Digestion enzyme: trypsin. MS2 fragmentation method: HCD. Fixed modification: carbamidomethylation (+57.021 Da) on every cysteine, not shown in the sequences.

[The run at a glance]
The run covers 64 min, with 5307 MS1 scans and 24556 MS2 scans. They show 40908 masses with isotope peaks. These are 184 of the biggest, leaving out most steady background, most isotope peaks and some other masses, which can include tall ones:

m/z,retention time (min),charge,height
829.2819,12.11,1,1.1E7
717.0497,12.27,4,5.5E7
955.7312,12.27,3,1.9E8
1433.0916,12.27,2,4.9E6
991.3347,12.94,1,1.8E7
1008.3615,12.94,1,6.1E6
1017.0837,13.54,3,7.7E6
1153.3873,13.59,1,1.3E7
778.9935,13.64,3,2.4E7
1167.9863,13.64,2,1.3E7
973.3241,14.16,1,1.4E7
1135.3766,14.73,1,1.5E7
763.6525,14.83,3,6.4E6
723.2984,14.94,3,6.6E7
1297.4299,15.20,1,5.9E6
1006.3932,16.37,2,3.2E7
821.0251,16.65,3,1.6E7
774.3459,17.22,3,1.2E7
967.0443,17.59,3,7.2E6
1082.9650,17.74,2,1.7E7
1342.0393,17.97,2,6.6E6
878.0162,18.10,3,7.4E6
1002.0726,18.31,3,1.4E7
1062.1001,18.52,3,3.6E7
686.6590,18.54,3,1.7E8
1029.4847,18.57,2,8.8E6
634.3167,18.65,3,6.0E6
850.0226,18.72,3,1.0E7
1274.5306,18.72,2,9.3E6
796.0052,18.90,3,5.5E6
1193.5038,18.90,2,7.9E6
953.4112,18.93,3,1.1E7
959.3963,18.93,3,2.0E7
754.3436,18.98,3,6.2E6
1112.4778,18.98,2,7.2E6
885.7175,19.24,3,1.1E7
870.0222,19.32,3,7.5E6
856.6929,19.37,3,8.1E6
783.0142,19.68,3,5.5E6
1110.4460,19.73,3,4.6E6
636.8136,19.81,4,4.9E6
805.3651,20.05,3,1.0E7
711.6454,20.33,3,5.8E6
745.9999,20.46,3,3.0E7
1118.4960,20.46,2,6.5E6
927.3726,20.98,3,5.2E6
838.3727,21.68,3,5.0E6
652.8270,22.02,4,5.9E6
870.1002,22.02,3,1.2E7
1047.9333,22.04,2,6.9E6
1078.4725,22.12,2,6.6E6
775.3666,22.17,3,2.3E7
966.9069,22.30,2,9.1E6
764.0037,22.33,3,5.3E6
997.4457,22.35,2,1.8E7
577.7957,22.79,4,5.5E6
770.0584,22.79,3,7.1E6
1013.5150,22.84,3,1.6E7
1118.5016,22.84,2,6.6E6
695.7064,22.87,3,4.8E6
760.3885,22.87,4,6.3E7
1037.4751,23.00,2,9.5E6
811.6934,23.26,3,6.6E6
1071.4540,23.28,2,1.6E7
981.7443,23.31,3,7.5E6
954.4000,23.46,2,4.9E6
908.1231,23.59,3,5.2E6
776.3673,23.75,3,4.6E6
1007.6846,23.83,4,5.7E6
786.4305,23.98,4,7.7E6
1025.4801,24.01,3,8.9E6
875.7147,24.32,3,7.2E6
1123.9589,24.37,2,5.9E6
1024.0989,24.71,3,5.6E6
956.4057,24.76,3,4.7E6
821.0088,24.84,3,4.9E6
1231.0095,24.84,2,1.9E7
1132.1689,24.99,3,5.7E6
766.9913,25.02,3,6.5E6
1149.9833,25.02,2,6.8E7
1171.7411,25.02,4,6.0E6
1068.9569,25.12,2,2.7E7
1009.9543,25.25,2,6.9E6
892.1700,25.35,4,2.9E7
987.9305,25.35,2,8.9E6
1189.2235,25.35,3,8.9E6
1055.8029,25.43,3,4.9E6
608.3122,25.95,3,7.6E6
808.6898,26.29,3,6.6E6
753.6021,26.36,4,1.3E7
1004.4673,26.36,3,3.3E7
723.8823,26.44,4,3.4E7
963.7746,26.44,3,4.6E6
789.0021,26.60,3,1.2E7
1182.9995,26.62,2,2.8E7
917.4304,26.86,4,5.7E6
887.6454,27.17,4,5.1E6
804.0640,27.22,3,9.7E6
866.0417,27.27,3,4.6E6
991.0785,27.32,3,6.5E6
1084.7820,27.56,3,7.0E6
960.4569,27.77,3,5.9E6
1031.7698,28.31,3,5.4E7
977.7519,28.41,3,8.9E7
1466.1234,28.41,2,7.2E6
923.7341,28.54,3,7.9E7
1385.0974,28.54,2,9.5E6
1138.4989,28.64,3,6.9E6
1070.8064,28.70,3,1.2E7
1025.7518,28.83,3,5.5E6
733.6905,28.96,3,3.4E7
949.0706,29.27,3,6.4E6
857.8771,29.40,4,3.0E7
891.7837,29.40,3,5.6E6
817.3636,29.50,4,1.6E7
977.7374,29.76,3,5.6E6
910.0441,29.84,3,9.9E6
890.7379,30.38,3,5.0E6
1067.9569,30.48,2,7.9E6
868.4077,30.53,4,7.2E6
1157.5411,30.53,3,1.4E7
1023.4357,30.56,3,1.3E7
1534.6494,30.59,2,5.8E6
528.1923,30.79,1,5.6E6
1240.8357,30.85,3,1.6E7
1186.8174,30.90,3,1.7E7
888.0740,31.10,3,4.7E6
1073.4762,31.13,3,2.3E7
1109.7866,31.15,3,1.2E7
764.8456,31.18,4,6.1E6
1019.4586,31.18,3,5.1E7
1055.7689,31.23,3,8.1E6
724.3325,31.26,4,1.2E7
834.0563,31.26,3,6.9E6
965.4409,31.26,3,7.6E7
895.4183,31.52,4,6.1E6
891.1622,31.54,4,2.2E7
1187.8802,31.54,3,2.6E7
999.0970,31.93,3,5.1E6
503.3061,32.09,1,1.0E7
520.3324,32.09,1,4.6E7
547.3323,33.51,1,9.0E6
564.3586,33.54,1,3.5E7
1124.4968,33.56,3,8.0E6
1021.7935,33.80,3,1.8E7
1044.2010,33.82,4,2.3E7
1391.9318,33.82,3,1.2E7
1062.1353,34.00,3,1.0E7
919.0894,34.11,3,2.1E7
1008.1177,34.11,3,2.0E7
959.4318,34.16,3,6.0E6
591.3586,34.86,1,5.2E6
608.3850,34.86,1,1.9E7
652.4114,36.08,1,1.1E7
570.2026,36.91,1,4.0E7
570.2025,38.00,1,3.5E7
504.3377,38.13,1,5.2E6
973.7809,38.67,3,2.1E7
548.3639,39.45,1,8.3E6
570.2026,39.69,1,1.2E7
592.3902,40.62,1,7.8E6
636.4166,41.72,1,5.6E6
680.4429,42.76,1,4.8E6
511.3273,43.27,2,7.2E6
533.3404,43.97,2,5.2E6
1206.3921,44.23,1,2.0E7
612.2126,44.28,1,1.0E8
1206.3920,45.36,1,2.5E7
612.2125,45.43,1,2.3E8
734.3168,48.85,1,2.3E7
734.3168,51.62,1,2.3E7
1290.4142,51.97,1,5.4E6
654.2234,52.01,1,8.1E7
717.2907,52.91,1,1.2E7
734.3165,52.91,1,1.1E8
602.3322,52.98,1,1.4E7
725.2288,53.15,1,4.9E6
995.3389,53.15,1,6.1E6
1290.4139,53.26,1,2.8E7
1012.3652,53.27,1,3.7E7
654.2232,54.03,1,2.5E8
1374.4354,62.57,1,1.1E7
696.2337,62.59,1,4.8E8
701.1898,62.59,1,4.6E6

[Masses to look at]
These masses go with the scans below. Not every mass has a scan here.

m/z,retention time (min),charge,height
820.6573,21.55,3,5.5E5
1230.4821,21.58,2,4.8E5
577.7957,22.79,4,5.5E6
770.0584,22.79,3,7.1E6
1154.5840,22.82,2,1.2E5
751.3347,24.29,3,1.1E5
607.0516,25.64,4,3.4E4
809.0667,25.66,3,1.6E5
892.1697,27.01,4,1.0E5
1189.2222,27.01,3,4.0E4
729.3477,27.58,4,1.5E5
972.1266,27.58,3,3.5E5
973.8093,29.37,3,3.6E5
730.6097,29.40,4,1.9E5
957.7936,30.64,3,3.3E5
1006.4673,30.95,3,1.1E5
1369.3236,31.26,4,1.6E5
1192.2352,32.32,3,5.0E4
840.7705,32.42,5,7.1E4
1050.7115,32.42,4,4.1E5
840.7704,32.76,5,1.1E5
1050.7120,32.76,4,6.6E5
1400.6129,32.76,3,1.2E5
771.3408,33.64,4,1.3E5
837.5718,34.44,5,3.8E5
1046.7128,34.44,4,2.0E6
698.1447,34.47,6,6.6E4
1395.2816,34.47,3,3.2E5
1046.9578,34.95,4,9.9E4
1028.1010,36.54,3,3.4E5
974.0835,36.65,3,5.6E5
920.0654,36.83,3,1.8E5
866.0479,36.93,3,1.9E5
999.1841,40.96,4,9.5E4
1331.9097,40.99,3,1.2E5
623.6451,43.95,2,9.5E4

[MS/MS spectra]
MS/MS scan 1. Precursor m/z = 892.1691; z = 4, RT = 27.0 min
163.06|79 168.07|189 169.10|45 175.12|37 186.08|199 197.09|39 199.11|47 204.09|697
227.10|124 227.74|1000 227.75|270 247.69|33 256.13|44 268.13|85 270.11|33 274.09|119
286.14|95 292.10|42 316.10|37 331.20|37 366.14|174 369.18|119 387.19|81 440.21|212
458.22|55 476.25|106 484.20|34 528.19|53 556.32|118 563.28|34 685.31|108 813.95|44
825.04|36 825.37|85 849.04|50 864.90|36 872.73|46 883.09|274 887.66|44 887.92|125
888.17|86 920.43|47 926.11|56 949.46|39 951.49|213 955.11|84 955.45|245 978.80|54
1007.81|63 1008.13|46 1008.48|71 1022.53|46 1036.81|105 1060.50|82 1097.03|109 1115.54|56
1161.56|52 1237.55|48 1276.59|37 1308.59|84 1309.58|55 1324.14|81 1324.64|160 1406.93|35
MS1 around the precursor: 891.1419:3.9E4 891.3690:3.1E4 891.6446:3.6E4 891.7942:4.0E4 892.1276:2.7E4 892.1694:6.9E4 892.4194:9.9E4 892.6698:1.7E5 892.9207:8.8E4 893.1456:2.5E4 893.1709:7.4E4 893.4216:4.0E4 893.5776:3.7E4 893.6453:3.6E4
Candidate: [+42.0106]-ATATASSASEPEVEPQARPEAEGEEDEAKPAGVGR
Match confidence: high, 90%
Explained peaks: 175.12 is y1, 197.09 is b2-H2O, 268.13 is b3-H2O, 286.14 is b3, 369.18 is b4-H2O, 387.19 is b4, 440.21 is b5-H2O, 458.22 is b5, 484.20 is internal-PEAEG, 556.32 is y6, 685.31 is b8-H2O, 883.09 is y25³⁺, 887.66 is precursor-H2O⁴⁺, 887.92 is precursor-NH3⁴⁺, 888.17 is precursor-NH3⁴⁺ 13C, 926.11 is y26³⁺, 955.11 is y27³⁺, 955.45 is y27³⁺ 13C, 978.80 is y28³⁺, 1007.81 is y29³⁺, 1036.81 is y30³⁺, 1060.50 is y31³⁺, 1097.03 is y21²⁺, 1161.56 is y22²⁺, 1324.14 is y25²⁺, 1324.64 is y25²⁺ 13C

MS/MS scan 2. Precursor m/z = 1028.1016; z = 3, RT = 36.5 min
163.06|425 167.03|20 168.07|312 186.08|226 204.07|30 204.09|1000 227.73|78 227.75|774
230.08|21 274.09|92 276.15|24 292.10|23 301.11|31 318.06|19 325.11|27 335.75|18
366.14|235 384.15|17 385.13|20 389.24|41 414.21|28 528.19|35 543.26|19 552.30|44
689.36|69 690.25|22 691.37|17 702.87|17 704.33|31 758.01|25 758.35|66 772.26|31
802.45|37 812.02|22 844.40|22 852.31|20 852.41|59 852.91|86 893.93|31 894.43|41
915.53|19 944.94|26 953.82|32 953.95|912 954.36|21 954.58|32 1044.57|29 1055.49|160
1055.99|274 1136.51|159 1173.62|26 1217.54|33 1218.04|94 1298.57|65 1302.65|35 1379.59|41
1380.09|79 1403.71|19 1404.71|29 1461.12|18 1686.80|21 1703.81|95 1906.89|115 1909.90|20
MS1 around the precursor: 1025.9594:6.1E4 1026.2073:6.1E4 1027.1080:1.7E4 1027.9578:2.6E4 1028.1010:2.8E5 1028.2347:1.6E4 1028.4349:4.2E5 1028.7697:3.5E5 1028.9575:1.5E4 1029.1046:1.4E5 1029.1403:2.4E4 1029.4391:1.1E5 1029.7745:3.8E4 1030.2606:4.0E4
Candidate: DNATEEEILHYLEK carrying about 1378 Da of N-glycan of unsettled composition
Match confidence: high, 90%
Explained peaks: 168.07 is HexNAc-2H2O oxonium, 186.08 is HexNAc-H2O oxonium, 204.09 is HexNAc oxonium, 230.08 is b2, 276.15 is y2, 301.11 is b3, 366.14 is HexHexNAc oxonium, 384.15 is b4-H2O, 385.13 is b4-NH3, 389.24 is y3, 414.21 is internal-LHY, 528.19 is Hex2HexNAc oxonium, 543.26 is internal-HYLE, 552.30 is y4, 689.36 is y5, 758.01 is Y3³⁺, 758.35 is Y3³⁺ 13C, 772.26 is b7-NH3, 802.45 is y6, 812.02 is Y4³⁺, 852.41 is Y0²⁺, 852.91 is Y0²⁺ 13C, 915.53 is y7, 953.95 is Y1²⁺, 1044.57 is y8, 1055.49 is Y2²⁺, 1055.99 is Y2²⁺ 13C, 1136.51 is Y3²⁺, 1173.62 is y9, 1217.54 is Y4²⁺, 1218.04 is Y4²⁺ 13C, 1298.57 is b11-NH3, 1302.65 is y10, 1403.71 is y11, 1404.71 is y11 13C, 1703.81 is Y0, 1906.89 is Y1

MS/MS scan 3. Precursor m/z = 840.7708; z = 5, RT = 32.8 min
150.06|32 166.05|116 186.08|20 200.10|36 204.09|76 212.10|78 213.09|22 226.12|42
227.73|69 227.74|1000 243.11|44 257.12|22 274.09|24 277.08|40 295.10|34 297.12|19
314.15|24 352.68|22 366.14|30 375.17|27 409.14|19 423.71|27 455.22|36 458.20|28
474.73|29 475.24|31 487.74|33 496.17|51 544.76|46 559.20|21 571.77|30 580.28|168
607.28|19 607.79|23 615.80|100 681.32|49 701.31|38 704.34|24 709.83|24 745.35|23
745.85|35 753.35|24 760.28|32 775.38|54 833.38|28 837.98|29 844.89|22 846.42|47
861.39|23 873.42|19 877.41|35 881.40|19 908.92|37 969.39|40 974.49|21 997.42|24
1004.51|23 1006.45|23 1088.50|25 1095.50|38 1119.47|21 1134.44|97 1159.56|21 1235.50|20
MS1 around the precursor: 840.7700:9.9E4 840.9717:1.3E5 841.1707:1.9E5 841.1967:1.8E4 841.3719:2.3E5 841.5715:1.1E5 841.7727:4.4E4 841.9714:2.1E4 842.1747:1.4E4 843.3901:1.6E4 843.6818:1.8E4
Candidate: NPHVQQAAQNAAMGAAQGAMNQPQTQYSATPNYTYSNEM[+15.9949]
Match confidence: very high, 99%
Explained peaks: 166.05 is y1, 200.10 is internal-QA, 212.10 is b2, 226.12 is internal-QP, 243.11 is internal-QN, 257.12 is internal-QQ, 277.08 is y2-H2O, 295.10 is y2, 314.15 is internal-AQN, 352.68 is b6²⁺, 375.17 is internal-PNY, 409.14 is y3, 423.71 is b8²⁺, 455.22 is internal-QPQT, 487.74 is b9²⁺, 496.17 is y4, 544.76 is b10²⁺, 571.77 is b11-NH3²⁺, 580.28 is b11²⁺, 607.28 is b12-NH3²⁺, 607.79 is b12-NH3²⁺ 13C, 615.80 is b12²⁺, 681.32 is b13²⁺, 701.31 is b14-NH3²⁺, 704.34 is b6, 709.83 is b14²⁺, 745.35 is b15²⁺, 745.85 is b15²⁺ 13C, 760.28 is y6, 775.38 is b7, 844.89 is b17²⁺, 846.42 is b8, 873.42 is b18²⁺, 908.92 is b19²⁺, 974.49 is b9, 1095.50 is b22²⁺, 1134.44 is y9, 1159.56 is b11, 1235.50 is y10

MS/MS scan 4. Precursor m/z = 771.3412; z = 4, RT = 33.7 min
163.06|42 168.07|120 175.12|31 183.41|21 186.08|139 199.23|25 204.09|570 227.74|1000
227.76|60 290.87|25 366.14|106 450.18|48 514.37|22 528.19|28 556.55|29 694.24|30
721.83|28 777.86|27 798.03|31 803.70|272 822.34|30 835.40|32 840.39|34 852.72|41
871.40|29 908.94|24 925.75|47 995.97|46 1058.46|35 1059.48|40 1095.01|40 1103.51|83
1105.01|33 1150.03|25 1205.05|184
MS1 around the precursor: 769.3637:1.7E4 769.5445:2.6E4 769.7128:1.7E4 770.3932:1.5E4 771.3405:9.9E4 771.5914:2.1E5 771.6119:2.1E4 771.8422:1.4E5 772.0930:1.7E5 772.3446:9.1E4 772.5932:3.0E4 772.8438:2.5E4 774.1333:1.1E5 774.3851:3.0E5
Candidate: TNSSFVQGLVDHVKEDCDR, glycosylated (about 876 Da of glycan, composition uncertain)
Match confidence: high, 90%
Explained peaks: 168.07 is HexNAc-2H2O oxonium, 175.12 is y1, 186.08 is HexNAc-H2O oxonium, 204.09 is HexNAc oxonium, 366.14 is HexHexNAc oxonium, 450.18 is y3, 528.19 is Hex2HexNAc oxonium, 694.24 is y5, 721.83 is y12²⁺, 803.70 is Y1³⁺, 822.34 is y6, 835.40 is y14²⁺, 871.40 is Y2³⁺, 908.94 is y15²⁺, 995.97 is y17²⁺, 1058.46 is y8, 1059.48 is y8 13C, 1103.51 is Y0²⁺, 1205.05 is Y1²⁺

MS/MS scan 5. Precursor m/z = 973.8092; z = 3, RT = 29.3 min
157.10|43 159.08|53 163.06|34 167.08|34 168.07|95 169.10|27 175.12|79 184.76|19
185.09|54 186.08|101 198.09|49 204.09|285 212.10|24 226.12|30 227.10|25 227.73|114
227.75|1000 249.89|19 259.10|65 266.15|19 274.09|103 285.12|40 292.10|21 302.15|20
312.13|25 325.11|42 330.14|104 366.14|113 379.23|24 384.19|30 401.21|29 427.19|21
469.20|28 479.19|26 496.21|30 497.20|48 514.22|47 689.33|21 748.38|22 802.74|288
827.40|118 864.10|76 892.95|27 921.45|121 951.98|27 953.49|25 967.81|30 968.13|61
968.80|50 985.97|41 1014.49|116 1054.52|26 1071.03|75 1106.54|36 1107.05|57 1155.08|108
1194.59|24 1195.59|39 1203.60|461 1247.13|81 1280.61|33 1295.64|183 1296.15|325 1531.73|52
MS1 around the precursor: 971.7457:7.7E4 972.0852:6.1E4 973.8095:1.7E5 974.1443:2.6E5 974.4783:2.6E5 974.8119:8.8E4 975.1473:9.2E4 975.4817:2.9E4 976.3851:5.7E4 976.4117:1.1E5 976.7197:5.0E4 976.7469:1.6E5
Candidate: ASGNPSPPALGEGPRPGPPPCVPSGGGAPER
Match confidence: very high, 99%
Explained peaks: 159.08 is b2, 175.12 is y1, 198.09 is b3-H2O, 226.12 is internal-GAP, 259.10 is internal-SGN, 266.15 is internal-PPA, 302.15 is a4, 312.13 is b4-H2O, 330.14 is b4, 379.23 is internal-PPAL, 384.19 is y3-NH3, 401.21 is y3, 427.19 is b5, 496.21 is b6-H2O, 497.20 is b6-NH3, 514.22 is b6, 689.33 is y14²⁺, 827.40 is y9, 892.95 is y18²⁺, 921.45 is y19²⁺, 967.81 is precursor-H2O³⁺, 968.13 is precursor-NH3³⁺, 985.97 is y20²⁺, 1014.49 is y21²⁺, 1071.03 is y22²⁺, 1106.54 is y23²⁺, 1107.05 is y23²⁺ 13C, 1155.08 is y24²⁺, 1194.59 is y25-H2O²⁺, 1203.60 is y25²⁺, 1247.13 is y26²⁺, 1280.61 is y13, 1295.64 is y27²⁺, 1296.15 is y27²⁺ 13C, 1531.73 is y16

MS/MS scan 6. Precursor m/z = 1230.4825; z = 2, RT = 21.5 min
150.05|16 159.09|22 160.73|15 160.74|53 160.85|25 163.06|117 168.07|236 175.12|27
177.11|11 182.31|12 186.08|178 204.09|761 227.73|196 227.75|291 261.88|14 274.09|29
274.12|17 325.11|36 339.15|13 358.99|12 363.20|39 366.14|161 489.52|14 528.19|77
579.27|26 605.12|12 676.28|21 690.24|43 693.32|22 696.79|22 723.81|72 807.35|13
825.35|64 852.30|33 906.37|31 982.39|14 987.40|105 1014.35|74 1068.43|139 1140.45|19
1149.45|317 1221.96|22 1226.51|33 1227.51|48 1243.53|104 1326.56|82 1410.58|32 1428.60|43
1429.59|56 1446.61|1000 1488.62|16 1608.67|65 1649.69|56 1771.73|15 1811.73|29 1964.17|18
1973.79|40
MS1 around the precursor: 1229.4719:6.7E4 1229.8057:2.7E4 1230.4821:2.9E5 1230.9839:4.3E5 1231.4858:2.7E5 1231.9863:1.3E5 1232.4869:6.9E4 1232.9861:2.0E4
Candidate: WSYN[+1216.4229]NSETSR
Match confidence: high, 90%
Explained peaks: 159.09 is imm(W), 168.07 is HexNAc-2H2O oxonium, 175.12 is y1, 186.08 is HexNAc-H2O oxonium, 204.09 is HexNAc oxonium, 274.12 is b2, 363.20 is y3, 366.14 is HexHexNAc oxonium, 528.19 is Hex2HexNAc oxonium, 579.27 is y5, 676.28 is y6-NH3, 693.32 is y6, 723.81 is Y1²⁺, 807.35 is y7, 825.35 is Y2²⁺, 906.37 is Y3²⁺, 982.39 is b8, 987.40 is Y4²⁺, 1068.43 is Y5²⁺, 1243.53 is Y0, 1446.61 is Y1, 1649.69 is Y2, 1811.73 is Y3, 1973.79 is Y4

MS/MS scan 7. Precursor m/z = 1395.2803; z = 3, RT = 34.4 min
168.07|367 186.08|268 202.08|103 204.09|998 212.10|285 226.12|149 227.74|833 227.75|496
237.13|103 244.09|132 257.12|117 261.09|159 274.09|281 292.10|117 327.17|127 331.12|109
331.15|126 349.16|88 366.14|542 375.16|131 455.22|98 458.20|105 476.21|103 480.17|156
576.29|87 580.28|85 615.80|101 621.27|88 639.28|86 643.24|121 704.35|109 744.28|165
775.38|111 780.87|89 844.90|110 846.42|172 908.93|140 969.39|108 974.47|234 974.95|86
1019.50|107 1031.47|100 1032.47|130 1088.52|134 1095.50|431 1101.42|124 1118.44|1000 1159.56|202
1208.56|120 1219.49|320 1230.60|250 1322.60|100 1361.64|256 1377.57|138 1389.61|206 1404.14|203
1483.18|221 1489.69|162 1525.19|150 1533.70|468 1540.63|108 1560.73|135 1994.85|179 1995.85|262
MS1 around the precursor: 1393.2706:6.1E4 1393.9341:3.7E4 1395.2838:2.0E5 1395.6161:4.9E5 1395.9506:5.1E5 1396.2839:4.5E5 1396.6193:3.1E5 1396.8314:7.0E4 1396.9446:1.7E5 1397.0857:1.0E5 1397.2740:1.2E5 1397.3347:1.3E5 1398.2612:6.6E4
Relative to scan 3, the neutral mass is about 16.00 Da lighter. Shared peaks include scan 3's b8, b9, b11, b11²⁺, b12²⁺, b17²⁺, b19²⁺ and b22²⁺. Moved by the same mass: scan 3's y4 to 480.17, y6 to 744.28, y9 to 1118.44, y10 to 1219.49.
Candidate: NPHVQQAAQNAAMGAAQGAMNQPQTQYSATPNYTYSNEM
Match confidence: very high, 99%
Explained peaks: 202.08 is internal-SN, 212.10 is b2, 226.12 is internal-QP, 237.13 is internal-HV, 244.09 is internal-NE, 257.12 is internal-QQ, 261.09 is y2-H2O, 327.17 is internal-PQT, 331.12 is internal-SNE, 331.15 is b3-H2O, 349.16 is b3, 375.16 is internal-PNY, 455.22 is internal-QPQT, 476.21 is internal-TPNY, 480.17 is y4, 576.29 is b5, 580.28 is b11²⁺, 615.80 is b12²⁺, 639.28 is internal-PNYTY, 643.24 is y5, 704.35 is b6, 744.28 is y6, 775.38 is b7, 780.87 is b16²⁺, 844.90 is b17²⁺, 846.42 is b8, 908.93 is b19²⁺, 974.47 is b9, 1031.47 is b21²⁺, 1088.52 is b10, 1095.50 is b22²⁺, 1101.42 is y9-NH3, 1118.44 is y9, 1159.56 is b11, 1219.49 is y10, 1230.60 is b12, 1322.60 is b26²⁺, 1361.64 is b13, 1377.57 is y12, 1389.61 is precursor-NH3³⁺, 1404.14 is b27²⁺, 1483.18 is b29²⁺, 1489.69 is b15, 1525.19 is b30-NH3²⁺, 1533.70 is b30²⁺, 1540.63 is y13, 1560.73 is b16, 1994.85 is y17, 1995.85 is y17 13C

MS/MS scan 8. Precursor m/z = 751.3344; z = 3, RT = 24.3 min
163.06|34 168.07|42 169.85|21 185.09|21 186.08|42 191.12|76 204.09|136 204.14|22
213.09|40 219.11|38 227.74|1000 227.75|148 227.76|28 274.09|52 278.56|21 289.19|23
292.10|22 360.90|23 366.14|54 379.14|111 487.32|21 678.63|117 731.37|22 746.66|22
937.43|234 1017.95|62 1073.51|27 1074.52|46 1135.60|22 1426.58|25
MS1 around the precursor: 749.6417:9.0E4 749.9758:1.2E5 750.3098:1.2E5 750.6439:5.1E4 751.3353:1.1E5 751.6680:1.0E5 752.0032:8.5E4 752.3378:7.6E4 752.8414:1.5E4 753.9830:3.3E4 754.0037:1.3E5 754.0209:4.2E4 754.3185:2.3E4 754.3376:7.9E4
Candidate: AFCPDLDSDNSGKNPNTSQGK
Match confidence: low, 60%
Explained peaks: 191.12 is a2, 204.14 is y2, 219.11 is b2, 379.14 is b3, 678.63 is y19³⁺, 731.37 is y7, 937.43 is y18²⁺

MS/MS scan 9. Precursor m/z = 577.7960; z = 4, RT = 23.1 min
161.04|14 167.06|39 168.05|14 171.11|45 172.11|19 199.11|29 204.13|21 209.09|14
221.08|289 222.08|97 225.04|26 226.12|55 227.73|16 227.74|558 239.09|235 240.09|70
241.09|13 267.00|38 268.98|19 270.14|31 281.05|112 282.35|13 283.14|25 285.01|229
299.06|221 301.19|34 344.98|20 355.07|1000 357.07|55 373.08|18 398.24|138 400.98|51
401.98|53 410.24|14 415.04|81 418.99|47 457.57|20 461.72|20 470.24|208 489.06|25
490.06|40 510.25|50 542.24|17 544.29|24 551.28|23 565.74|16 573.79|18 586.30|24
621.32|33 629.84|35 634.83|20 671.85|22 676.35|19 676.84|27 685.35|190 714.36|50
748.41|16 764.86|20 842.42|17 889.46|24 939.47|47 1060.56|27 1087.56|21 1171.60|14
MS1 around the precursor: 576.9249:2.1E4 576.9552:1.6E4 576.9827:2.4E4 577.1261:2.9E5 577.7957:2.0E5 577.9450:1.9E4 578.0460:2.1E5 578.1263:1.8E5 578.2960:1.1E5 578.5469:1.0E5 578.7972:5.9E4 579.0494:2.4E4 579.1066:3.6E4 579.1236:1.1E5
Candidate: TPPQRPAPQGGPGQPQGMQPPGK
Match confidence: high, 90%
Explained peaks: 171.11 is a2, 199.11 is b2, 204.13 is y2, 301.19 is y3, 398.24 is y4, 461.72 is y9-NH3²⁺, 470.24 is y9²⁺, 544.29 is b11²⁺, 621.32 is b13²⁺, 676.35 is b14-H2O²⁺, 676.84 is b14-NH3²⁺, 685.35 is b14²⁺, 714.36 is y7, 748.41 is b7, 842.42 is y8, 939.47 is y9, 1087.56 is b11

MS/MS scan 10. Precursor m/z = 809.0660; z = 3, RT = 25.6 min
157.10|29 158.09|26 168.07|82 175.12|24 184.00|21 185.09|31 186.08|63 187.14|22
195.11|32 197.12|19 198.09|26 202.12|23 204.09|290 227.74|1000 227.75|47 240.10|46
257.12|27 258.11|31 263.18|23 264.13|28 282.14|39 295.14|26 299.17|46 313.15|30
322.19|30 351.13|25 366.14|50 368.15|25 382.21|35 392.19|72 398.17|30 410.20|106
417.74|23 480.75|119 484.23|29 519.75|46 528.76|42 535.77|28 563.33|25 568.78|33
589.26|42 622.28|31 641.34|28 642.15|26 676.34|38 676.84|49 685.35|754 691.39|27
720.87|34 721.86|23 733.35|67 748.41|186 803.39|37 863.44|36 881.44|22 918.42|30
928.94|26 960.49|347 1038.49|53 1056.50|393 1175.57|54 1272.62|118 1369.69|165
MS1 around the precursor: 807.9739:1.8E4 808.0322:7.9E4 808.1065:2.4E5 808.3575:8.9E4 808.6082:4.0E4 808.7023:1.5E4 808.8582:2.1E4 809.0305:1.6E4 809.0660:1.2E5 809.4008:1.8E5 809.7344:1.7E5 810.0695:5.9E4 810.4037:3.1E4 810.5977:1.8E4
Candidate: KQQQQEQSAPPSQPDGQLQFR
Match confidence: very high, 99%
Explained peaks: 157.10 is internal-PS-CO, 158.09 is y1-NH3, 175.12 is y1, 185.09 is internal-PS, 195.11 is internal-PP, 240.10 is internal-QE-H2O, 257.12 is internal-QQ, 258.11 is internal-QE, 264.13 is internal-PPS-H2O, 282.14 is internal-PPS, 295.14 is internal-PSQ-H2O, 299.17 is internal-GQL, 313.15 is internal-PSQ, 322.19 is y2, 398.17 is internal-QPDG, 410.20 is internal-PPSQ, 480.75 is y8²⁺, 484.23 is b8-H2O²⁺, 519.75 is b9-H2O²⁺, 528.76 is b9²⁺, 535.77 is y9-H2O²⁺, 563.33 is y4, 568.78 is b10-NH3²⁺, 622.28 is internal-PPSQPD, 641.34 is b5, 676.34 is y12-H2O²⁺, 676.84 is y12-NH3²⁺, 685.35 is y12²⁺, 691.39 is y5, 720.87 is y13²⁺, 733.35 is b13²⁺, 748.41 is y6, 803.39 is precursor-NH3³⁺, 863.44 is y7, 960.49 is y8, 1038.49 is b9-H2O, 1056.50 is b9, 1175.57 is y10, 1272.62 is y11, 1369.69 is y12

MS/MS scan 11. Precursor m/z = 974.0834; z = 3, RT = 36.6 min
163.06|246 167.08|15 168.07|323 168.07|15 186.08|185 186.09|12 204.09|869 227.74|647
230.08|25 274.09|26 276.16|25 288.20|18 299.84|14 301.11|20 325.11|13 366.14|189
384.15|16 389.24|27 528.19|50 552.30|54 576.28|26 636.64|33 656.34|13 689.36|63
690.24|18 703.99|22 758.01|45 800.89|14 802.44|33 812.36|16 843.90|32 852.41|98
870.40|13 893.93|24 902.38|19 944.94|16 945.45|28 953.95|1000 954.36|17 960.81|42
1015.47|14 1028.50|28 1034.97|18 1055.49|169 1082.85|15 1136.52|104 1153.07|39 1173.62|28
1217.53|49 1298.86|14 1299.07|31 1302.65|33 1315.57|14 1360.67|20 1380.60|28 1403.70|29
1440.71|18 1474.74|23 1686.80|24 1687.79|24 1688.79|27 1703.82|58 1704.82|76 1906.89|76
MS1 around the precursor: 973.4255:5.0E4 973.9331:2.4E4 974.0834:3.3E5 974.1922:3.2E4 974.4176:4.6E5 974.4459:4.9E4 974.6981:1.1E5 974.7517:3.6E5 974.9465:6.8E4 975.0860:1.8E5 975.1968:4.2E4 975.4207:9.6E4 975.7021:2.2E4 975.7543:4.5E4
Candidate: DN[+1216.4229]ATEEEILHYLEK
Match confidence: high, 90%
Explained peaks: 168.07 is HexNAc-2H2O oxonium, 186.08 is HexNAc-H2O oxonium, 186.09 is internal-NA, 204.09 is HexNAc oxonium, 230.08 is b2, 276.16 is y2, 301.11 is b3, 366.14 is HexHexNAc oxonium, 384.15 is b4-H2O, 389.24 is y3, 528.19 is Hex2HexNAc oxonium, 552.30 is y4, 689.36 is y5, 703.99 is Y2³⁺, 758.01 is Y3³⁺, 802.44 is y6, 852.41 is Y0²⁺, 902.38 is b8, 953.95 is Y1²⁺, 1015.47 is b9, 1055.49 is Y2²⁺, 1136.52 is Y3²⁺, 1173.62 is y9, 1217.53 is Y4²⁺, 1302.65 is y10, 1315.57 is b11, 1403.70 is y11, 1474.74 is y12, 1703.82 is Y0, 1704.82 is Y0 13C, 1906.89 is Y1

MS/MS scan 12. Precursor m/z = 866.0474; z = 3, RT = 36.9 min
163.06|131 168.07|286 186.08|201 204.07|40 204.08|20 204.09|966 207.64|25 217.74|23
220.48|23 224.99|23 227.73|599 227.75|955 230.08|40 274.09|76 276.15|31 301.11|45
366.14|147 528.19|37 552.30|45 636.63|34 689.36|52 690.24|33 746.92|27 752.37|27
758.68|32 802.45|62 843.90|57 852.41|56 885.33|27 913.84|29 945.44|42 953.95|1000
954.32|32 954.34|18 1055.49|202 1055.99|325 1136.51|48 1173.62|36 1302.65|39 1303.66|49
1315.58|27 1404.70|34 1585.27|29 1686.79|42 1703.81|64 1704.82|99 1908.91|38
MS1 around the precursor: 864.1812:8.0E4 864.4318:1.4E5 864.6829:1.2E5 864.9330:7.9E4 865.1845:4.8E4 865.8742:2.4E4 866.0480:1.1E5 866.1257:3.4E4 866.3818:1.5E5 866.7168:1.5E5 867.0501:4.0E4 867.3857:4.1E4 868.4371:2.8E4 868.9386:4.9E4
Candidate: DN[+892.3172]ATEEEILHYLEK
Match confidence: high, 90%
Explained peaks: 168.07 is HexNAc-2H2O oxonium, 186.08 is HexNAc-H2O oxonium, 204.09 is HexNAc oxonium, 230.08 is b2, 276.15 is y2, 301.11 is b3, 366.14 is HexHexNAc oxonium, 528.19 is Hex2HexNAc oxonium, 552.30 is y4, 689.36 is y5, 802.45 is y6, 852.41 is Y0²⁺, 885.33 is b8-NH3, 953.95 is Y1²⁺, 1055.49 is Y2²⁺, 1055.99 is Y2²⁺ 13C, 1136.51 is Y3²⁺, 1173.62 is y9, 1302.65 is y10, 1303.66 is y10 13C, 1315.58 is b11, 1703.81 is Y0, 1704.82 is Y0 13C

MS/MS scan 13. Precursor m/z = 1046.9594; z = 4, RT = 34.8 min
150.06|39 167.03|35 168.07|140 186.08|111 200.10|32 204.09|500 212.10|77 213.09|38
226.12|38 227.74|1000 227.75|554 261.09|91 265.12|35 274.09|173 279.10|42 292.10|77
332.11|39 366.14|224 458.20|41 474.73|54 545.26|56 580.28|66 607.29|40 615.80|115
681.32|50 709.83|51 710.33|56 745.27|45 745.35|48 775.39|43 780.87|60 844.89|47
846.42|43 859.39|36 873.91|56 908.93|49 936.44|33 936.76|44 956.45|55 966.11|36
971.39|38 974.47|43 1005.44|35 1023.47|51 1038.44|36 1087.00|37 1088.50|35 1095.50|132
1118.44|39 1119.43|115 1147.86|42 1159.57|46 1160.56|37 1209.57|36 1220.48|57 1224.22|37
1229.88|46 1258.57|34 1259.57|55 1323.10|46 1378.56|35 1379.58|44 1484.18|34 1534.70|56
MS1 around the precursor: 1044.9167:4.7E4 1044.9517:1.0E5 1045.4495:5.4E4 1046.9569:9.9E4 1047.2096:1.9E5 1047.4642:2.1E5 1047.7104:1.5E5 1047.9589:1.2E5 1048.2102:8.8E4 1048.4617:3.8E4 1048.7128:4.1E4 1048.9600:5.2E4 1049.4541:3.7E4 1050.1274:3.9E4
Compared with scan 7, the neutral mass is about 0.99 Da heavier. The peaks in common include scan 7's b9, b11, b11²⁺, b12²⁺, b16²⁺, b17²⁺, b19²⁺ and b22²⁺. Shifted by that mass: scan 7's y6 to 745.27, y9 to 1119.43, y10 to 1220.48, y12 to 1378.56.
Candidate: NPHVQQAAQNAAMGAAQGAMNQPQTQYSATPNYTYSN[+0.9840]EM
Match confidence: moderate, 80%
Next best: NPHVQQAAQNAAMGAAQGAMNQPQTQYSATPN[+0.9840]YTYSNEM, very low, 10%
Explained peaks for the leading candidate: 150.06 is y1, 200.10 is internal-GAA, 212.10 is b2, 261.09 is y2-H2O, 279.10 is y2, 332.11 is internal-SN[+0.9840]E, 580.28 is b11²⁺, 607.29 is b12-NH3²⁺, 615.80 is b12²⁺, 681.32 is b13²⁺, 709.83 is b14²⁺, 710.33 is b14²⁺ 13C, 745.27 is y6, 745.35 is b15²⁺, 775.39 is b7, 780.87 is b16²⁺, 844.89 is b17²⁺, 846.42 is b8, 908.93 is b19²⁺, 974.47 is b9, 1087.00 is b22-NH3²⁺, 1095.50 is b22²⁺, 1119.43 is y9, 1159.57 is b11, 1220.48 is y10, 1258.57 is b25²⁺, 1378.56 is y12

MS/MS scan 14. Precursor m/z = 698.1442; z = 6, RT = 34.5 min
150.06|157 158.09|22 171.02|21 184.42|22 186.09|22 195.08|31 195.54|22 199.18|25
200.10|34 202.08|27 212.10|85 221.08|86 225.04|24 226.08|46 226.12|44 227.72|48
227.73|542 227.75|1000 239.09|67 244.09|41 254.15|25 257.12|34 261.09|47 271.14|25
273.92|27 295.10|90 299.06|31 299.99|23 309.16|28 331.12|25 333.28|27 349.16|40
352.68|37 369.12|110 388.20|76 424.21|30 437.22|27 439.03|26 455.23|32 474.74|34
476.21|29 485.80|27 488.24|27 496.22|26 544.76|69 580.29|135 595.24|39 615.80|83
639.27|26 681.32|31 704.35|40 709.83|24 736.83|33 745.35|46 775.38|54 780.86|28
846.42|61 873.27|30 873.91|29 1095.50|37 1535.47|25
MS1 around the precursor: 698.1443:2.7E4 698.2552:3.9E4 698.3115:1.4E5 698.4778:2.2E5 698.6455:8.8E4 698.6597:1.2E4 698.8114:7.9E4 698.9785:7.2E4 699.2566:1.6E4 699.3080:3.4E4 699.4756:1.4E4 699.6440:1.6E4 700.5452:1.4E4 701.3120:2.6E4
Same neutral mass as scan 7, in a different charge state and at about the same time. The peaks in common include scan 7's b2, b3, b6, b7, b8, b11²⁺, b12²⁺ and b22²⁺.
Candidate: NPHVQQAAQNAAMGAAQGAMNQPQTQYSATPNYTYSNEM
Match confidence: high, 90%
Explained peaks: 150.06 is y1, 195.08 is b2-NH3, 200.10 is internal-GAA, 212.10 is b2, 257.12 is internal-NAA, 261.09 is y2-H2O, 271.14 is internal-QAA, 331.12 is internal-SNE, 349.16 is b3, 352.68 is b6²⁺, 388.20 is b7²⁺, 455.23 is internal-QPQT, 476.21 is internal-TPNY, 544.76 is b10²⁺, 580.29 is b11²⁺, 615.80 is b12²⁺, 681.32 is b13²⁺, 704.35 is b6, 709.83 is b14²⁺, 736.83 is b15-NH3²⁺, 745.35 is b15²⁺, 775.38 is b7, 846.42 is b8, 1095.50 is b22²⁺

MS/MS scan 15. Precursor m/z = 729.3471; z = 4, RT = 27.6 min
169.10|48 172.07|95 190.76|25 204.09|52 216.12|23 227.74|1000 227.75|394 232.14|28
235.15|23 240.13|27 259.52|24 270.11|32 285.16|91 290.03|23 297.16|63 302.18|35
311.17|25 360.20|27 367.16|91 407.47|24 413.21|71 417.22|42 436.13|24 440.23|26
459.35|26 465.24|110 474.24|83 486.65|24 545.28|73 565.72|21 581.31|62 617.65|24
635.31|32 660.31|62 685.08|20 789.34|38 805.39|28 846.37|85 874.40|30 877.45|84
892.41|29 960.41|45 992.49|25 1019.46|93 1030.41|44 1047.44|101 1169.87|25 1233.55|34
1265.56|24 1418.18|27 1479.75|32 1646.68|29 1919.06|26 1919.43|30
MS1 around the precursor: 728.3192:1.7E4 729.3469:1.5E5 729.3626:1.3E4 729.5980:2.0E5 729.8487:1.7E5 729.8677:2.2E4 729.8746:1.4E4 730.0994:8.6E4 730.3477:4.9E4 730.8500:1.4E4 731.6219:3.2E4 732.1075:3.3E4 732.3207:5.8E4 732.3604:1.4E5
Candidate: GNLQPAPAQPPGDPAAQASVSNGEDAGGGAGR
Match confidence: very high, 99%
Explained peaks: 172.07 is b2, 232.14 is y2, 240.13 is internal-APA, 270.11 is internal-PGD, 285.16 is b3, 297.16 is internal-QPA, 360.20 is y4, 367.16 is internal-PPGD, 413.21 is b4, 417.22 is y5, 465.24 is internal-PAPAQ, 474.24 is y6, 545.28 is y7, 581.31 is b6, 660.31 is y8, 789.34 is y9, 846.37 is y10, 877.45 is b9, 960.41 is y11, 1019.46 is y23²⁺, 1030.41 is y12-NH3, 1047.44 is y12, 1233.55 is y14

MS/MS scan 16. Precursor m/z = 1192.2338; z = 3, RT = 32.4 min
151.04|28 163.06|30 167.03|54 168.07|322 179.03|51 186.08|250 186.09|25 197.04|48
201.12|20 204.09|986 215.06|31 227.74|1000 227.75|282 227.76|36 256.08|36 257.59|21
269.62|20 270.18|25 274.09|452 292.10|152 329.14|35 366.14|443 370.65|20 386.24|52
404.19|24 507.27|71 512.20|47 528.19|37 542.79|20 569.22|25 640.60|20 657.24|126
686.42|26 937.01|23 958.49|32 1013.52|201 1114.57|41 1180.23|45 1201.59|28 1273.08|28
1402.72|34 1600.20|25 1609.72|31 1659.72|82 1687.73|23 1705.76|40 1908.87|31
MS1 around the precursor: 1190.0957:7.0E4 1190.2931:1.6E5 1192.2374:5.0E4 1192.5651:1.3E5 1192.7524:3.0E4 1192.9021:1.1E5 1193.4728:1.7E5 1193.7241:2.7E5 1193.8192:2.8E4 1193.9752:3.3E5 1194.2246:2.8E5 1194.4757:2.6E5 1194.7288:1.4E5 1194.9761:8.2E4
Candidate: VGIVEPSSATSGDSDDAAPSGSSVLSSTPPSASTSPAAK
Match confidence: low, 60%
Explained peaks: 201.12 is y2-NH3, 270.18 is b3, 386.24 is y4, 507.27 is y11²⁺, 958.49 is y21²⁺, 1013.52 is y11, 1114.57 is y12, 1201.59 is y13, 1659.72 is b18

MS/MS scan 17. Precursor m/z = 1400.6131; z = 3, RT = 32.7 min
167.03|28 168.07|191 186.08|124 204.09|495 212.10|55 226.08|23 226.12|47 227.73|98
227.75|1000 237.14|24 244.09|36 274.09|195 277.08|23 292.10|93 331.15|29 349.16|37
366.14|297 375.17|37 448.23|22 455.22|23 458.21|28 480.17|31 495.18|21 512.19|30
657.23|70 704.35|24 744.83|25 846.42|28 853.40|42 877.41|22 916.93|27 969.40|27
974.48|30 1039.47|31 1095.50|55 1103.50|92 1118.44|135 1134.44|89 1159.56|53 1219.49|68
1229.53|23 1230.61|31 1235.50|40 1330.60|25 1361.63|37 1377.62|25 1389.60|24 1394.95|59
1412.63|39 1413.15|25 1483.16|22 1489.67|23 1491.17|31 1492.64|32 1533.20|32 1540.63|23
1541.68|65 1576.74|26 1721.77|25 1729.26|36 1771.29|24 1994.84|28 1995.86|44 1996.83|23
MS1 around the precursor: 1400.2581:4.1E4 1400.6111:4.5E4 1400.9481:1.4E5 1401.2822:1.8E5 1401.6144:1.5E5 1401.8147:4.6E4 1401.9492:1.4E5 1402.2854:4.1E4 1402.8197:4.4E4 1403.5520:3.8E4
The same neutral mass as scan 3, at another charge and at about the same time. A modification may sit on another residue here, which would move the fragments between the two sites. Recurring here: that scan's b2, b6, b8, b9 and b11.
Candidate: NPHVQQAAQNAAM[+15.9949]GAAQGAMNQPQTQYSATPNYTYSNEM
Match confidence: moderate, 80%
Next best: NPHVQQAAQNAAMGAAQGAM[+15.9949]NQPQTQYSATPNYTYSNEM, very low, 10%
Explained peaks for the leading candidate: 212.10 is b2, 331.15 is b3-H2O, 349.16 is b3, 375.17 is internal-PNY, 448.23 is b4, 455.22 is internal-QPQT, 480.17 is y4, 704.35 is b6, 744.83 is b15-NH3²⁺, 846.42 is b8, 916.93 is b19²⁺, 974.48 is b9, 1039.47 is b21²⁺, 1103.50 is b22²⁺, 1118.44 is y9, 1159.56 is b11, 1219.49 is y10, 1230.61 is b12, 1330.60 is b26²⁺, 1377.62 is b13, 1394.95 is precursor-NH3³⁺, 1491.17 is b29²⁺, 1533.20 is b30-NH3²⁺, 1540.63 is y13, 1541.68 is b30²⁺, 1576.74 is b16, 1994.84 is y17, 1995.86 is y17 13C

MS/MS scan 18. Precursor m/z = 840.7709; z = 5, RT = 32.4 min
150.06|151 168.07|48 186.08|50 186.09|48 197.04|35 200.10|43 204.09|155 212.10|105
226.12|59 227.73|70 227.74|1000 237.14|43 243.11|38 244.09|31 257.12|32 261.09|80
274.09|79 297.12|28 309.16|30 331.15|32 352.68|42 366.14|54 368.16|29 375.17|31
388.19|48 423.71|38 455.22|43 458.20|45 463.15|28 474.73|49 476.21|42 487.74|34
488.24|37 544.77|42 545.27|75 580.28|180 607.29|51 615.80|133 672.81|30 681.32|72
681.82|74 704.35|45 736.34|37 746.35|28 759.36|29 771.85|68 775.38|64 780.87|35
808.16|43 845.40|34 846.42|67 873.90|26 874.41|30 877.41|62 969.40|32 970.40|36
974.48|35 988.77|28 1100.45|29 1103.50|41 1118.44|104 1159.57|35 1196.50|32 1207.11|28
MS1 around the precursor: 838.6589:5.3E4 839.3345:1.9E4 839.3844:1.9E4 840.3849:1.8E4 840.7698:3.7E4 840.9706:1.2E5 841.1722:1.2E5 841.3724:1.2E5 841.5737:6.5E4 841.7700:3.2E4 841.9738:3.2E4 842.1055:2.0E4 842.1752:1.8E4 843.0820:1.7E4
Same precursor as scan 3 and at about the same time. A modification may sit on another residue here, which would move the fragments between the two sites. Shared peaks include scan 3's b8²⁺, b9, b9²⁺, b10²⁺, b11, b11²⁺, b12²⁺ and b13²⁺.
Candidate: NPHVQQAAQNAAMGAAQGAM[+15.9949]NQPQTQYSATPNYTYSNEM
Match confidence: high, 85%
Explained peaks: 150.06 is y1, 200.10 is internal-GAA, 212.10 is b2, 257.12 is internal-NAA, 261.09 is y2-H2O, 331.15 is b3-H2O, 352.68 is b6²⁺, 375.17 is internal-PNY, 388.19 is b7²⁺, 423.71 is b8²⁺, 455.22 is internal-QPQT, 463.15 is y4-NH3, 476.21 is internal-TPNY, 487.74 is b9²⁺, 488.24 is b9²⁺ 13C, 544.77 is b10²⁺, 580.28 is b11²⁺, 607.29 is b12-NH3²⁺, 615.80 is b12²⁺, 672.81 is b13-NH3²⁺, 681.32 is b13²⁺, 681.82 is b13²⁺ 13C, 704.35 is b6, 736.34 is b15-H2O²⁺, 771.85 is b16-H2O²⁺, 775.38 is b7, 780.87 is b16²⁺, 846.42 is b8, 974.48 is b9, 1100.45 is y9-H2O, 1103.50 is b22²⁺, 1118.44 is y9, 1159.57 is b11

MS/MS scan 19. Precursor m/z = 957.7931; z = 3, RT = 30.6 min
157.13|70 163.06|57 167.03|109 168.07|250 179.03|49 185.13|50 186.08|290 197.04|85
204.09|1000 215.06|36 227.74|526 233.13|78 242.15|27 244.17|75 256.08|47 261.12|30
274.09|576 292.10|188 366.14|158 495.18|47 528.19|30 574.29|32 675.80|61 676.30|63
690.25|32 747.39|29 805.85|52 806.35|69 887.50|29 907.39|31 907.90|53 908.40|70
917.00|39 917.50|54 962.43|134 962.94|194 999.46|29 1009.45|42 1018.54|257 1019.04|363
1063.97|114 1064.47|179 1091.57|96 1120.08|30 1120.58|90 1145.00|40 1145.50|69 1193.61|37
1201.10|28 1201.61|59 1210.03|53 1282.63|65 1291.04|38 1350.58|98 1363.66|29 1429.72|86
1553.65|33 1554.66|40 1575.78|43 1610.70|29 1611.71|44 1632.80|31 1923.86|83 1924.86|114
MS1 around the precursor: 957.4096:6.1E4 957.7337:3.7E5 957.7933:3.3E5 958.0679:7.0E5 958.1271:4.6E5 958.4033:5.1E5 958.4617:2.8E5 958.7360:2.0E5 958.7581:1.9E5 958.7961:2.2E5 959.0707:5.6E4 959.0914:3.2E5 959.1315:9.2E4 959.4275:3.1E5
Candidate: no peptide assigned

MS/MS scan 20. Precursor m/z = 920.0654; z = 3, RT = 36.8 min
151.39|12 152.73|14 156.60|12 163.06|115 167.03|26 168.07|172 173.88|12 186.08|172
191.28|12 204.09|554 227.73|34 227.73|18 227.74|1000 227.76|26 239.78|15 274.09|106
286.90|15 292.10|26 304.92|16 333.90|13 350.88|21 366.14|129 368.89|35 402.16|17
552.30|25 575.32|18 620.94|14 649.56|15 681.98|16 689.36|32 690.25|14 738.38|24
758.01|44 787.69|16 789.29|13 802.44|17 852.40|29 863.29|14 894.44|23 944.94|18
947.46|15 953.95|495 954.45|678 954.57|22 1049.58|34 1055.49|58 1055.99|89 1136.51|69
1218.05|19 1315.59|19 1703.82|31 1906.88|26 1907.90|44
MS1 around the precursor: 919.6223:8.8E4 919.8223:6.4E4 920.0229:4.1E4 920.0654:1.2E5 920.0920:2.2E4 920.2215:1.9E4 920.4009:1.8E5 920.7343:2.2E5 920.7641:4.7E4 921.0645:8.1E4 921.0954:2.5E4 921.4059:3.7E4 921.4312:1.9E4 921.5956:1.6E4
Candidate: DNATEEEILHYLEK carrying about 1054 Da of N-glycan of unsettled composition
Match confidence: high, 90%
Explained peaks: 168.07 is HexNAc-2H2O oxonium, 186.08 is HexNAc-H2O oxonium, 204.09 is HexNAc oxonium, 366.14 is HexHexNAc oxonium, 402.16 is b4, 552.30 is y4, 689.36 is y5, 758.01 is Y3³⁺, 789.29 is b7, 802.44 is y6, 852.40 is Y0²⁺, 953.95 is Y1²⁺, 954.45 is Y1²⁺ 13C, 1055.49 is Y2²⁺, 1055.99 is Y2²⁺ 13C, 1136.51 is Y3²⁺, 1315.59 is b11, 1703.82 is Y0, 1906.88 is Y1, 1907.90 is Y1 13C

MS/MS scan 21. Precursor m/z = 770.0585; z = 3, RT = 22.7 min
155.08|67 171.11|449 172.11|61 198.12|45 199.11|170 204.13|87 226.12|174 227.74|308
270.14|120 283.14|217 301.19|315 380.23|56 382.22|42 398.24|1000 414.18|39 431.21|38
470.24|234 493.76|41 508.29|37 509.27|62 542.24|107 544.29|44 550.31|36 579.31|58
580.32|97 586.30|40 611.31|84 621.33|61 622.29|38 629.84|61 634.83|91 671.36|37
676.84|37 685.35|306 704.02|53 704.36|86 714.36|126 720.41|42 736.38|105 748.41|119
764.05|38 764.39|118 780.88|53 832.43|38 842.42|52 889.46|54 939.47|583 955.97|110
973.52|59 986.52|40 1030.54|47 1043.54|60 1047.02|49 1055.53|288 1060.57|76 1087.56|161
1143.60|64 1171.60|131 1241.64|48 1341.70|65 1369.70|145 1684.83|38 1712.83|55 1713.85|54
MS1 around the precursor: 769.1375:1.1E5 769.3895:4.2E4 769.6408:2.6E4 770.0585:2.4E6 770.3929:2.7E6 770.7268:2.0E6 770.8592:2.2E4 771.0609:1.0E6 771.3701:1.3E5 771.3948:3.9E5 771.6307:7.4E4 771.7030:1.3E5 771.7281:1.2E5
Same neutral mass as scan 9, at another charge and at about the same time. Shared peaks include that scan's b14²⁺, y2, y3, y4, y7, y8, y9 and y9²⁺.
Candidate: TPPQRPAPQGGPGQPQGMQPPGK
Match confidence: very high, 99%
Explained peaks: 155.08 is internal-GP, 171.11 is a2, 198.12 is internal-PQ-CO, 199.11 is b2, 204.13 is y2, 226.12 is internal-PQ, 283.14 is internal-PQG, 301.19 is y3, 380.23 is y4-H2O, 382.22 is internal-PQR, 398.24 is y4, 414.18 is internal-PQGM, 470.24 is y9²⁺, 509.27 is y5-NH3, 542.24 is internal-PQGMQ, 544.29 is b11²⁺, 550.31 is internal-PQRPA, 580.32 is b5, 611.31 is y12²⁺, 621.33 is b13²⁺, 676.84 is b14-NH3²⁺, 685.35 is b14²⁺, 704.02 is y21³⁺, 704.36 is y21³⁺ 13C, 714.36 is y7, 720.41 is a7, 736.38 is y22³⁺, 748.41 is b7, 764.05 is precursor-H2O³⁺, 764.39 is precursor-NH3³⁺, 780.88 is y16²⁺, 842.42 is y8, 939.47 is y9, 955.97 is b19²⁺, 973.52 is b9, 1030.54 is b10, 1047.02 is y21-NH3²⁺, 1055.53 is y21²⁺, 1087.56 is b11, 1241.64 is b13, 1341.70 is a14, 1369.70 is b14

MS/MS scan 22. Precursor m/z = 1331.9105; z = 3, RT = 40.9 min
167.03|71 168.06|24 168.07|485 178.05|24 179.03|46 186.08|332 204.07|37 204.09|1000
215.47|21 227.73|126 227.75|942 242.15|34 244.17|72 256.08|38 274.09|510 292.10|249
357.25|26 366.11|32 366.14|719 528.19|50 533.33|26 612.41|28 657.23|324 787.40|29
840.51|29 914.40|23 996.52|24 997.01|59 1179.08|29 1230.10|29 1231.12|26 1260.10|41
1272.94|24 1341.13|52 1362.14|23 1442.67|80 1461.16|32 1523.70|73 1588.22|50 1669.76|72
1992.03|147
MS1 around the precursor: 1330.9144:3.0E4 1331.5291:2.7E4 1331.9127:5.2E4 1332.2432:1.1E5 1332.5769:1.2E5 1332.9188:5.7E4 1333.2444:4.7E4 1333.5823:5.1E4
Candidate: LDN[+2204.7724]TSMSTVIDGVVLPK
Match confidence: high, 90%
Explained peaks: 168.07 is HexNAc-2H2O oxonium, 186.08 is HexNAc-H2O oxonium, 204.09 is HexNAc oxonium, 244.17 is y2, 274.09 is NeuAc-H2O oxonium, 292.10 is NeuAc oxonium, 357.25 is y3, 366.14 is HexHexNAc oxonium, 528.19 is Hex2HexNAc oxonium, 612.41 is y6, 657.23 is HexHexNAcNeuAc oxonium, 840.51 is y8, 996.52 is Y1²⁺, 1179.08 is Y3²⁺, 1260.10 is Y4²⁺, 1341.13 is Y5²⁺, 1992.03 is Y1

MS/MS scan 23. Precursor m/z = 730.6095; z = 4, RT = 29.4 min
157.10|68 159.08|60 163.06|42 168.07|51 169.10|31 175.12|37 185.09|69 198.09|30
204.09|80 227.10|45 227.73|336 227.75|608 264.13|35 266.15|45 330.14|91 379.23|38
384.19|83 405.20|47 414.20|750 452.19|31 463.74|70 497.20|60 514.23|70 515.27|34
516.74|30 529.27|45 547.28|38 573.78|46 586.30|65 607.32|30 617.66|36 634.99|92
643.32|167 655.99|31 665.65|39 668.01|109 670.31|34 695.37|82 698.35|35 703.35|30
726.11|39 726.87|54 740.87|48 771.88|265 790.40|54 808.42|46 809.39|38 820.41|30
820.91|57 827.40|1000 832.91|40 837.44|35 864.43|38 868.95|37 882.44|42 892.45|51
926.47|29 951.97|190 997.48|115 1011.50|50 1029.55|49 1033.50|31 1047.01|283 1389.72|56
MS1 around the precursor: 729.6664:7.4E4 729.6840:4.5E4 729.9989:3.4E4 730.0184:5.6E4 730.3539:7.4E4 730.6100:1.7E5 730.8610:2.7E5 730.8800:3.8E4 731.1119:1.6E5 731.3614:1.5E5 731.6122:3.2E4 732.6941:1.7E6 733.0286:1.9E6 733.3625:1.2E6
The same neutral mass as scan 5, in a different charge state and at about the same time. Shared peaks include that scan's b2, b4, b6, y1 and y9.
Candidate: ASGNPSPPALGEGPRPGPPPCVPSGGGAPER
Match confidence: high, 90%
Explained peaks: 157.10 is internal-PS-CO, 159.08 is b2, 169.10 is internal-PA, 175.12 is y1, 185.09 is internal-PS, 198.09 is b3-H2O, 227.10 is internal-PE, 266.15 is internal-PPA, 330.14 is b4, 379.23 is internal-PPAL, 384.19 is y3-NH3, 405.20 is y9-H2O²⁺, 414.20 is y9²⁺, 463.74 is y10²⁺, 497.20 is b6-NH3, 514.23 is b6, 529.27 is y5, 586.30 is y6, 643.32 is y7, 726.11 is precursor-H2O⁴⁺, 771.88 is b17²⁺, 809.39 is y9-H2O, 820.41 is b18²⁺, 820.91 is b18²⁺ 13C, 827.40 is y9, 868.95 is b19²⁺, 892.45 is b10, 926.47 is y10, 997.48 is b21²⁺, 1047.01 is b22²⁺

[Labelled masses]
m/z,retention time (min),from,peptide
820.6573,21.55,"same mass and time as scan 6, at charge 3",WSYN[+1216.4229]NSETSR
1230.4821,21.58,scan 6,WSYN[+1216.4229]NSETSR
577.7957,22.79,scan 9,TPPQRPAPQGGPGQPQGMQPPGK
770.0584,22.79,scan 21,TPPQRPAPQGGPGQPQGMQPPGK
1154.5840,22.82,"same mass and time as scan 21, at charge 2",TPPQRPAPQGGPGQPQGMQPPGK
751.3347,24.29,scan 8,AFCPDLDSDNSGKNPNTSQGK (uncertain)
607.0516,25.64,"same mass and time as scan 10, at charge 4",KQQQQEQSAPPSQPDGQLQFR
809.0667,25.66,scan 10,KQQQQEQSAPPSQPDGQLQFR
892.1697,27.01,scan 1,[+42.0106]-ATATASSASEPEVEPQARPEAEGEEDEAKPAGVGR
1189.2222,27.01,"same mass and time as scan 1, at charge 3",[+42.0106]-ATATASSASEPEVEPQARPEAEGEEDEAKPAGVGR
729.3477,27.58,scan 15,GNLQPAPAQPPGDPAAQASVSNGEDAGGGAGR
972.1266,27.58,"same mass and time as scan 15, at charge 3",GNLQPAPAQPPGDPAAQASVSNGEDAGGGAGR
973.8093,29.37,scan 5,ASGNPSPPALGEGPRPGPPPCVPSGGGAPER
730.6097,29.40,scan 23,ASGNPSPPALGEGPRPGPPPCVPSGGGAPER
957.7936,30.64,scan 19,unassigned
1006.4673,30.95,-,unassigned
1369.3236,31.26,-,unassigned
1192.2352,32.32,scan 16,VGIVEPSSATSGDSDDAAPSGSSVLSSTPPSASTSPAAK (uncertain)
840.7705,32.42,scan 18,NPHVQQAAQNAAMGAAQGAM[+15.9949]NQPQTQYSATPNYTYSNEM
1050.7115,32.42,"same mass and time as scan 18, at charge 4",NPHVQQAAQNAAMGAAQGAM[+15.9949]NQPQTQYSATPNYTYSNEM
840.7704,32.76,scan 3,NPHVQQAAQNAAMGAAQGAMNQPQTQYSATPNYTYSNEM[+15.9949]
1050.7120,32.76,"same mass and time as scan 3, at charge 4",NPHVQQAAQNAAMGAAQGAMNQPQTQYSATPNYTYSNEM[+15.9949]
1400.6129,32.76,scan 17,NPHVQQAAQNAAM[+15.9949]GAAQGAMNQPQTQYSATPNYTYSNEM (site uncertain)
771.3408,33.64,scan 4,"TNSSFVQGLVDHVKEDCDR, glycosylated (about 876 Da of glycan, composition uncertain)"
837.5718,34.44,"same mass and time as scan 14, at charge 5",NPHVQQAAQNAAMGAAQGAMNQPQTQYSATPNYTYSNEM
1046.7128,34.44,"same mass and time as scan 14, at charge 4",NPHVQQAAQNAAMGAAQGAMNQPQTQYSATPNYTYSNEM
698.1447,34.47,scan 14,NPHVQQAAQNAAMGAAQGAMNQPQTQYSATPNYTYSNEM
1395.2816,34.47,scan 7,NPHVQQAAQNAAMGAAQGAMNQPQTQYSATPNYTYSNEM
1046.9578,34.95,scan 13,NPHVQQAAQNAAMGAAQGAMNQPQTQYSATPNYTYSN[+0.9840]EM (site uncertain)
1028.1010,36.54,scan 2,"DNATEEEILHYLEK with an N-glycan of about 1378 Da, composition not settled"
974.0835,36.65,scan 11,DN[+1216.4229]ATEEEILHYLEK
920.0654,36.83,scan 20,DNATEEEILHYLEK carrying about 1054 Da of N-glycan of unsettled composition
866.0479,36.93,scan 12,DN[+892.3172]ATEEEILHYLEK
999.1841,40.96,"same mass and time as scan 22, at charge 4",LDN[+2204.7724]TSMSTVIDGVVLPK
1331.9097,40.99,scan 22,LDN[+2204.7724]TSMSTVIDGVVLPK
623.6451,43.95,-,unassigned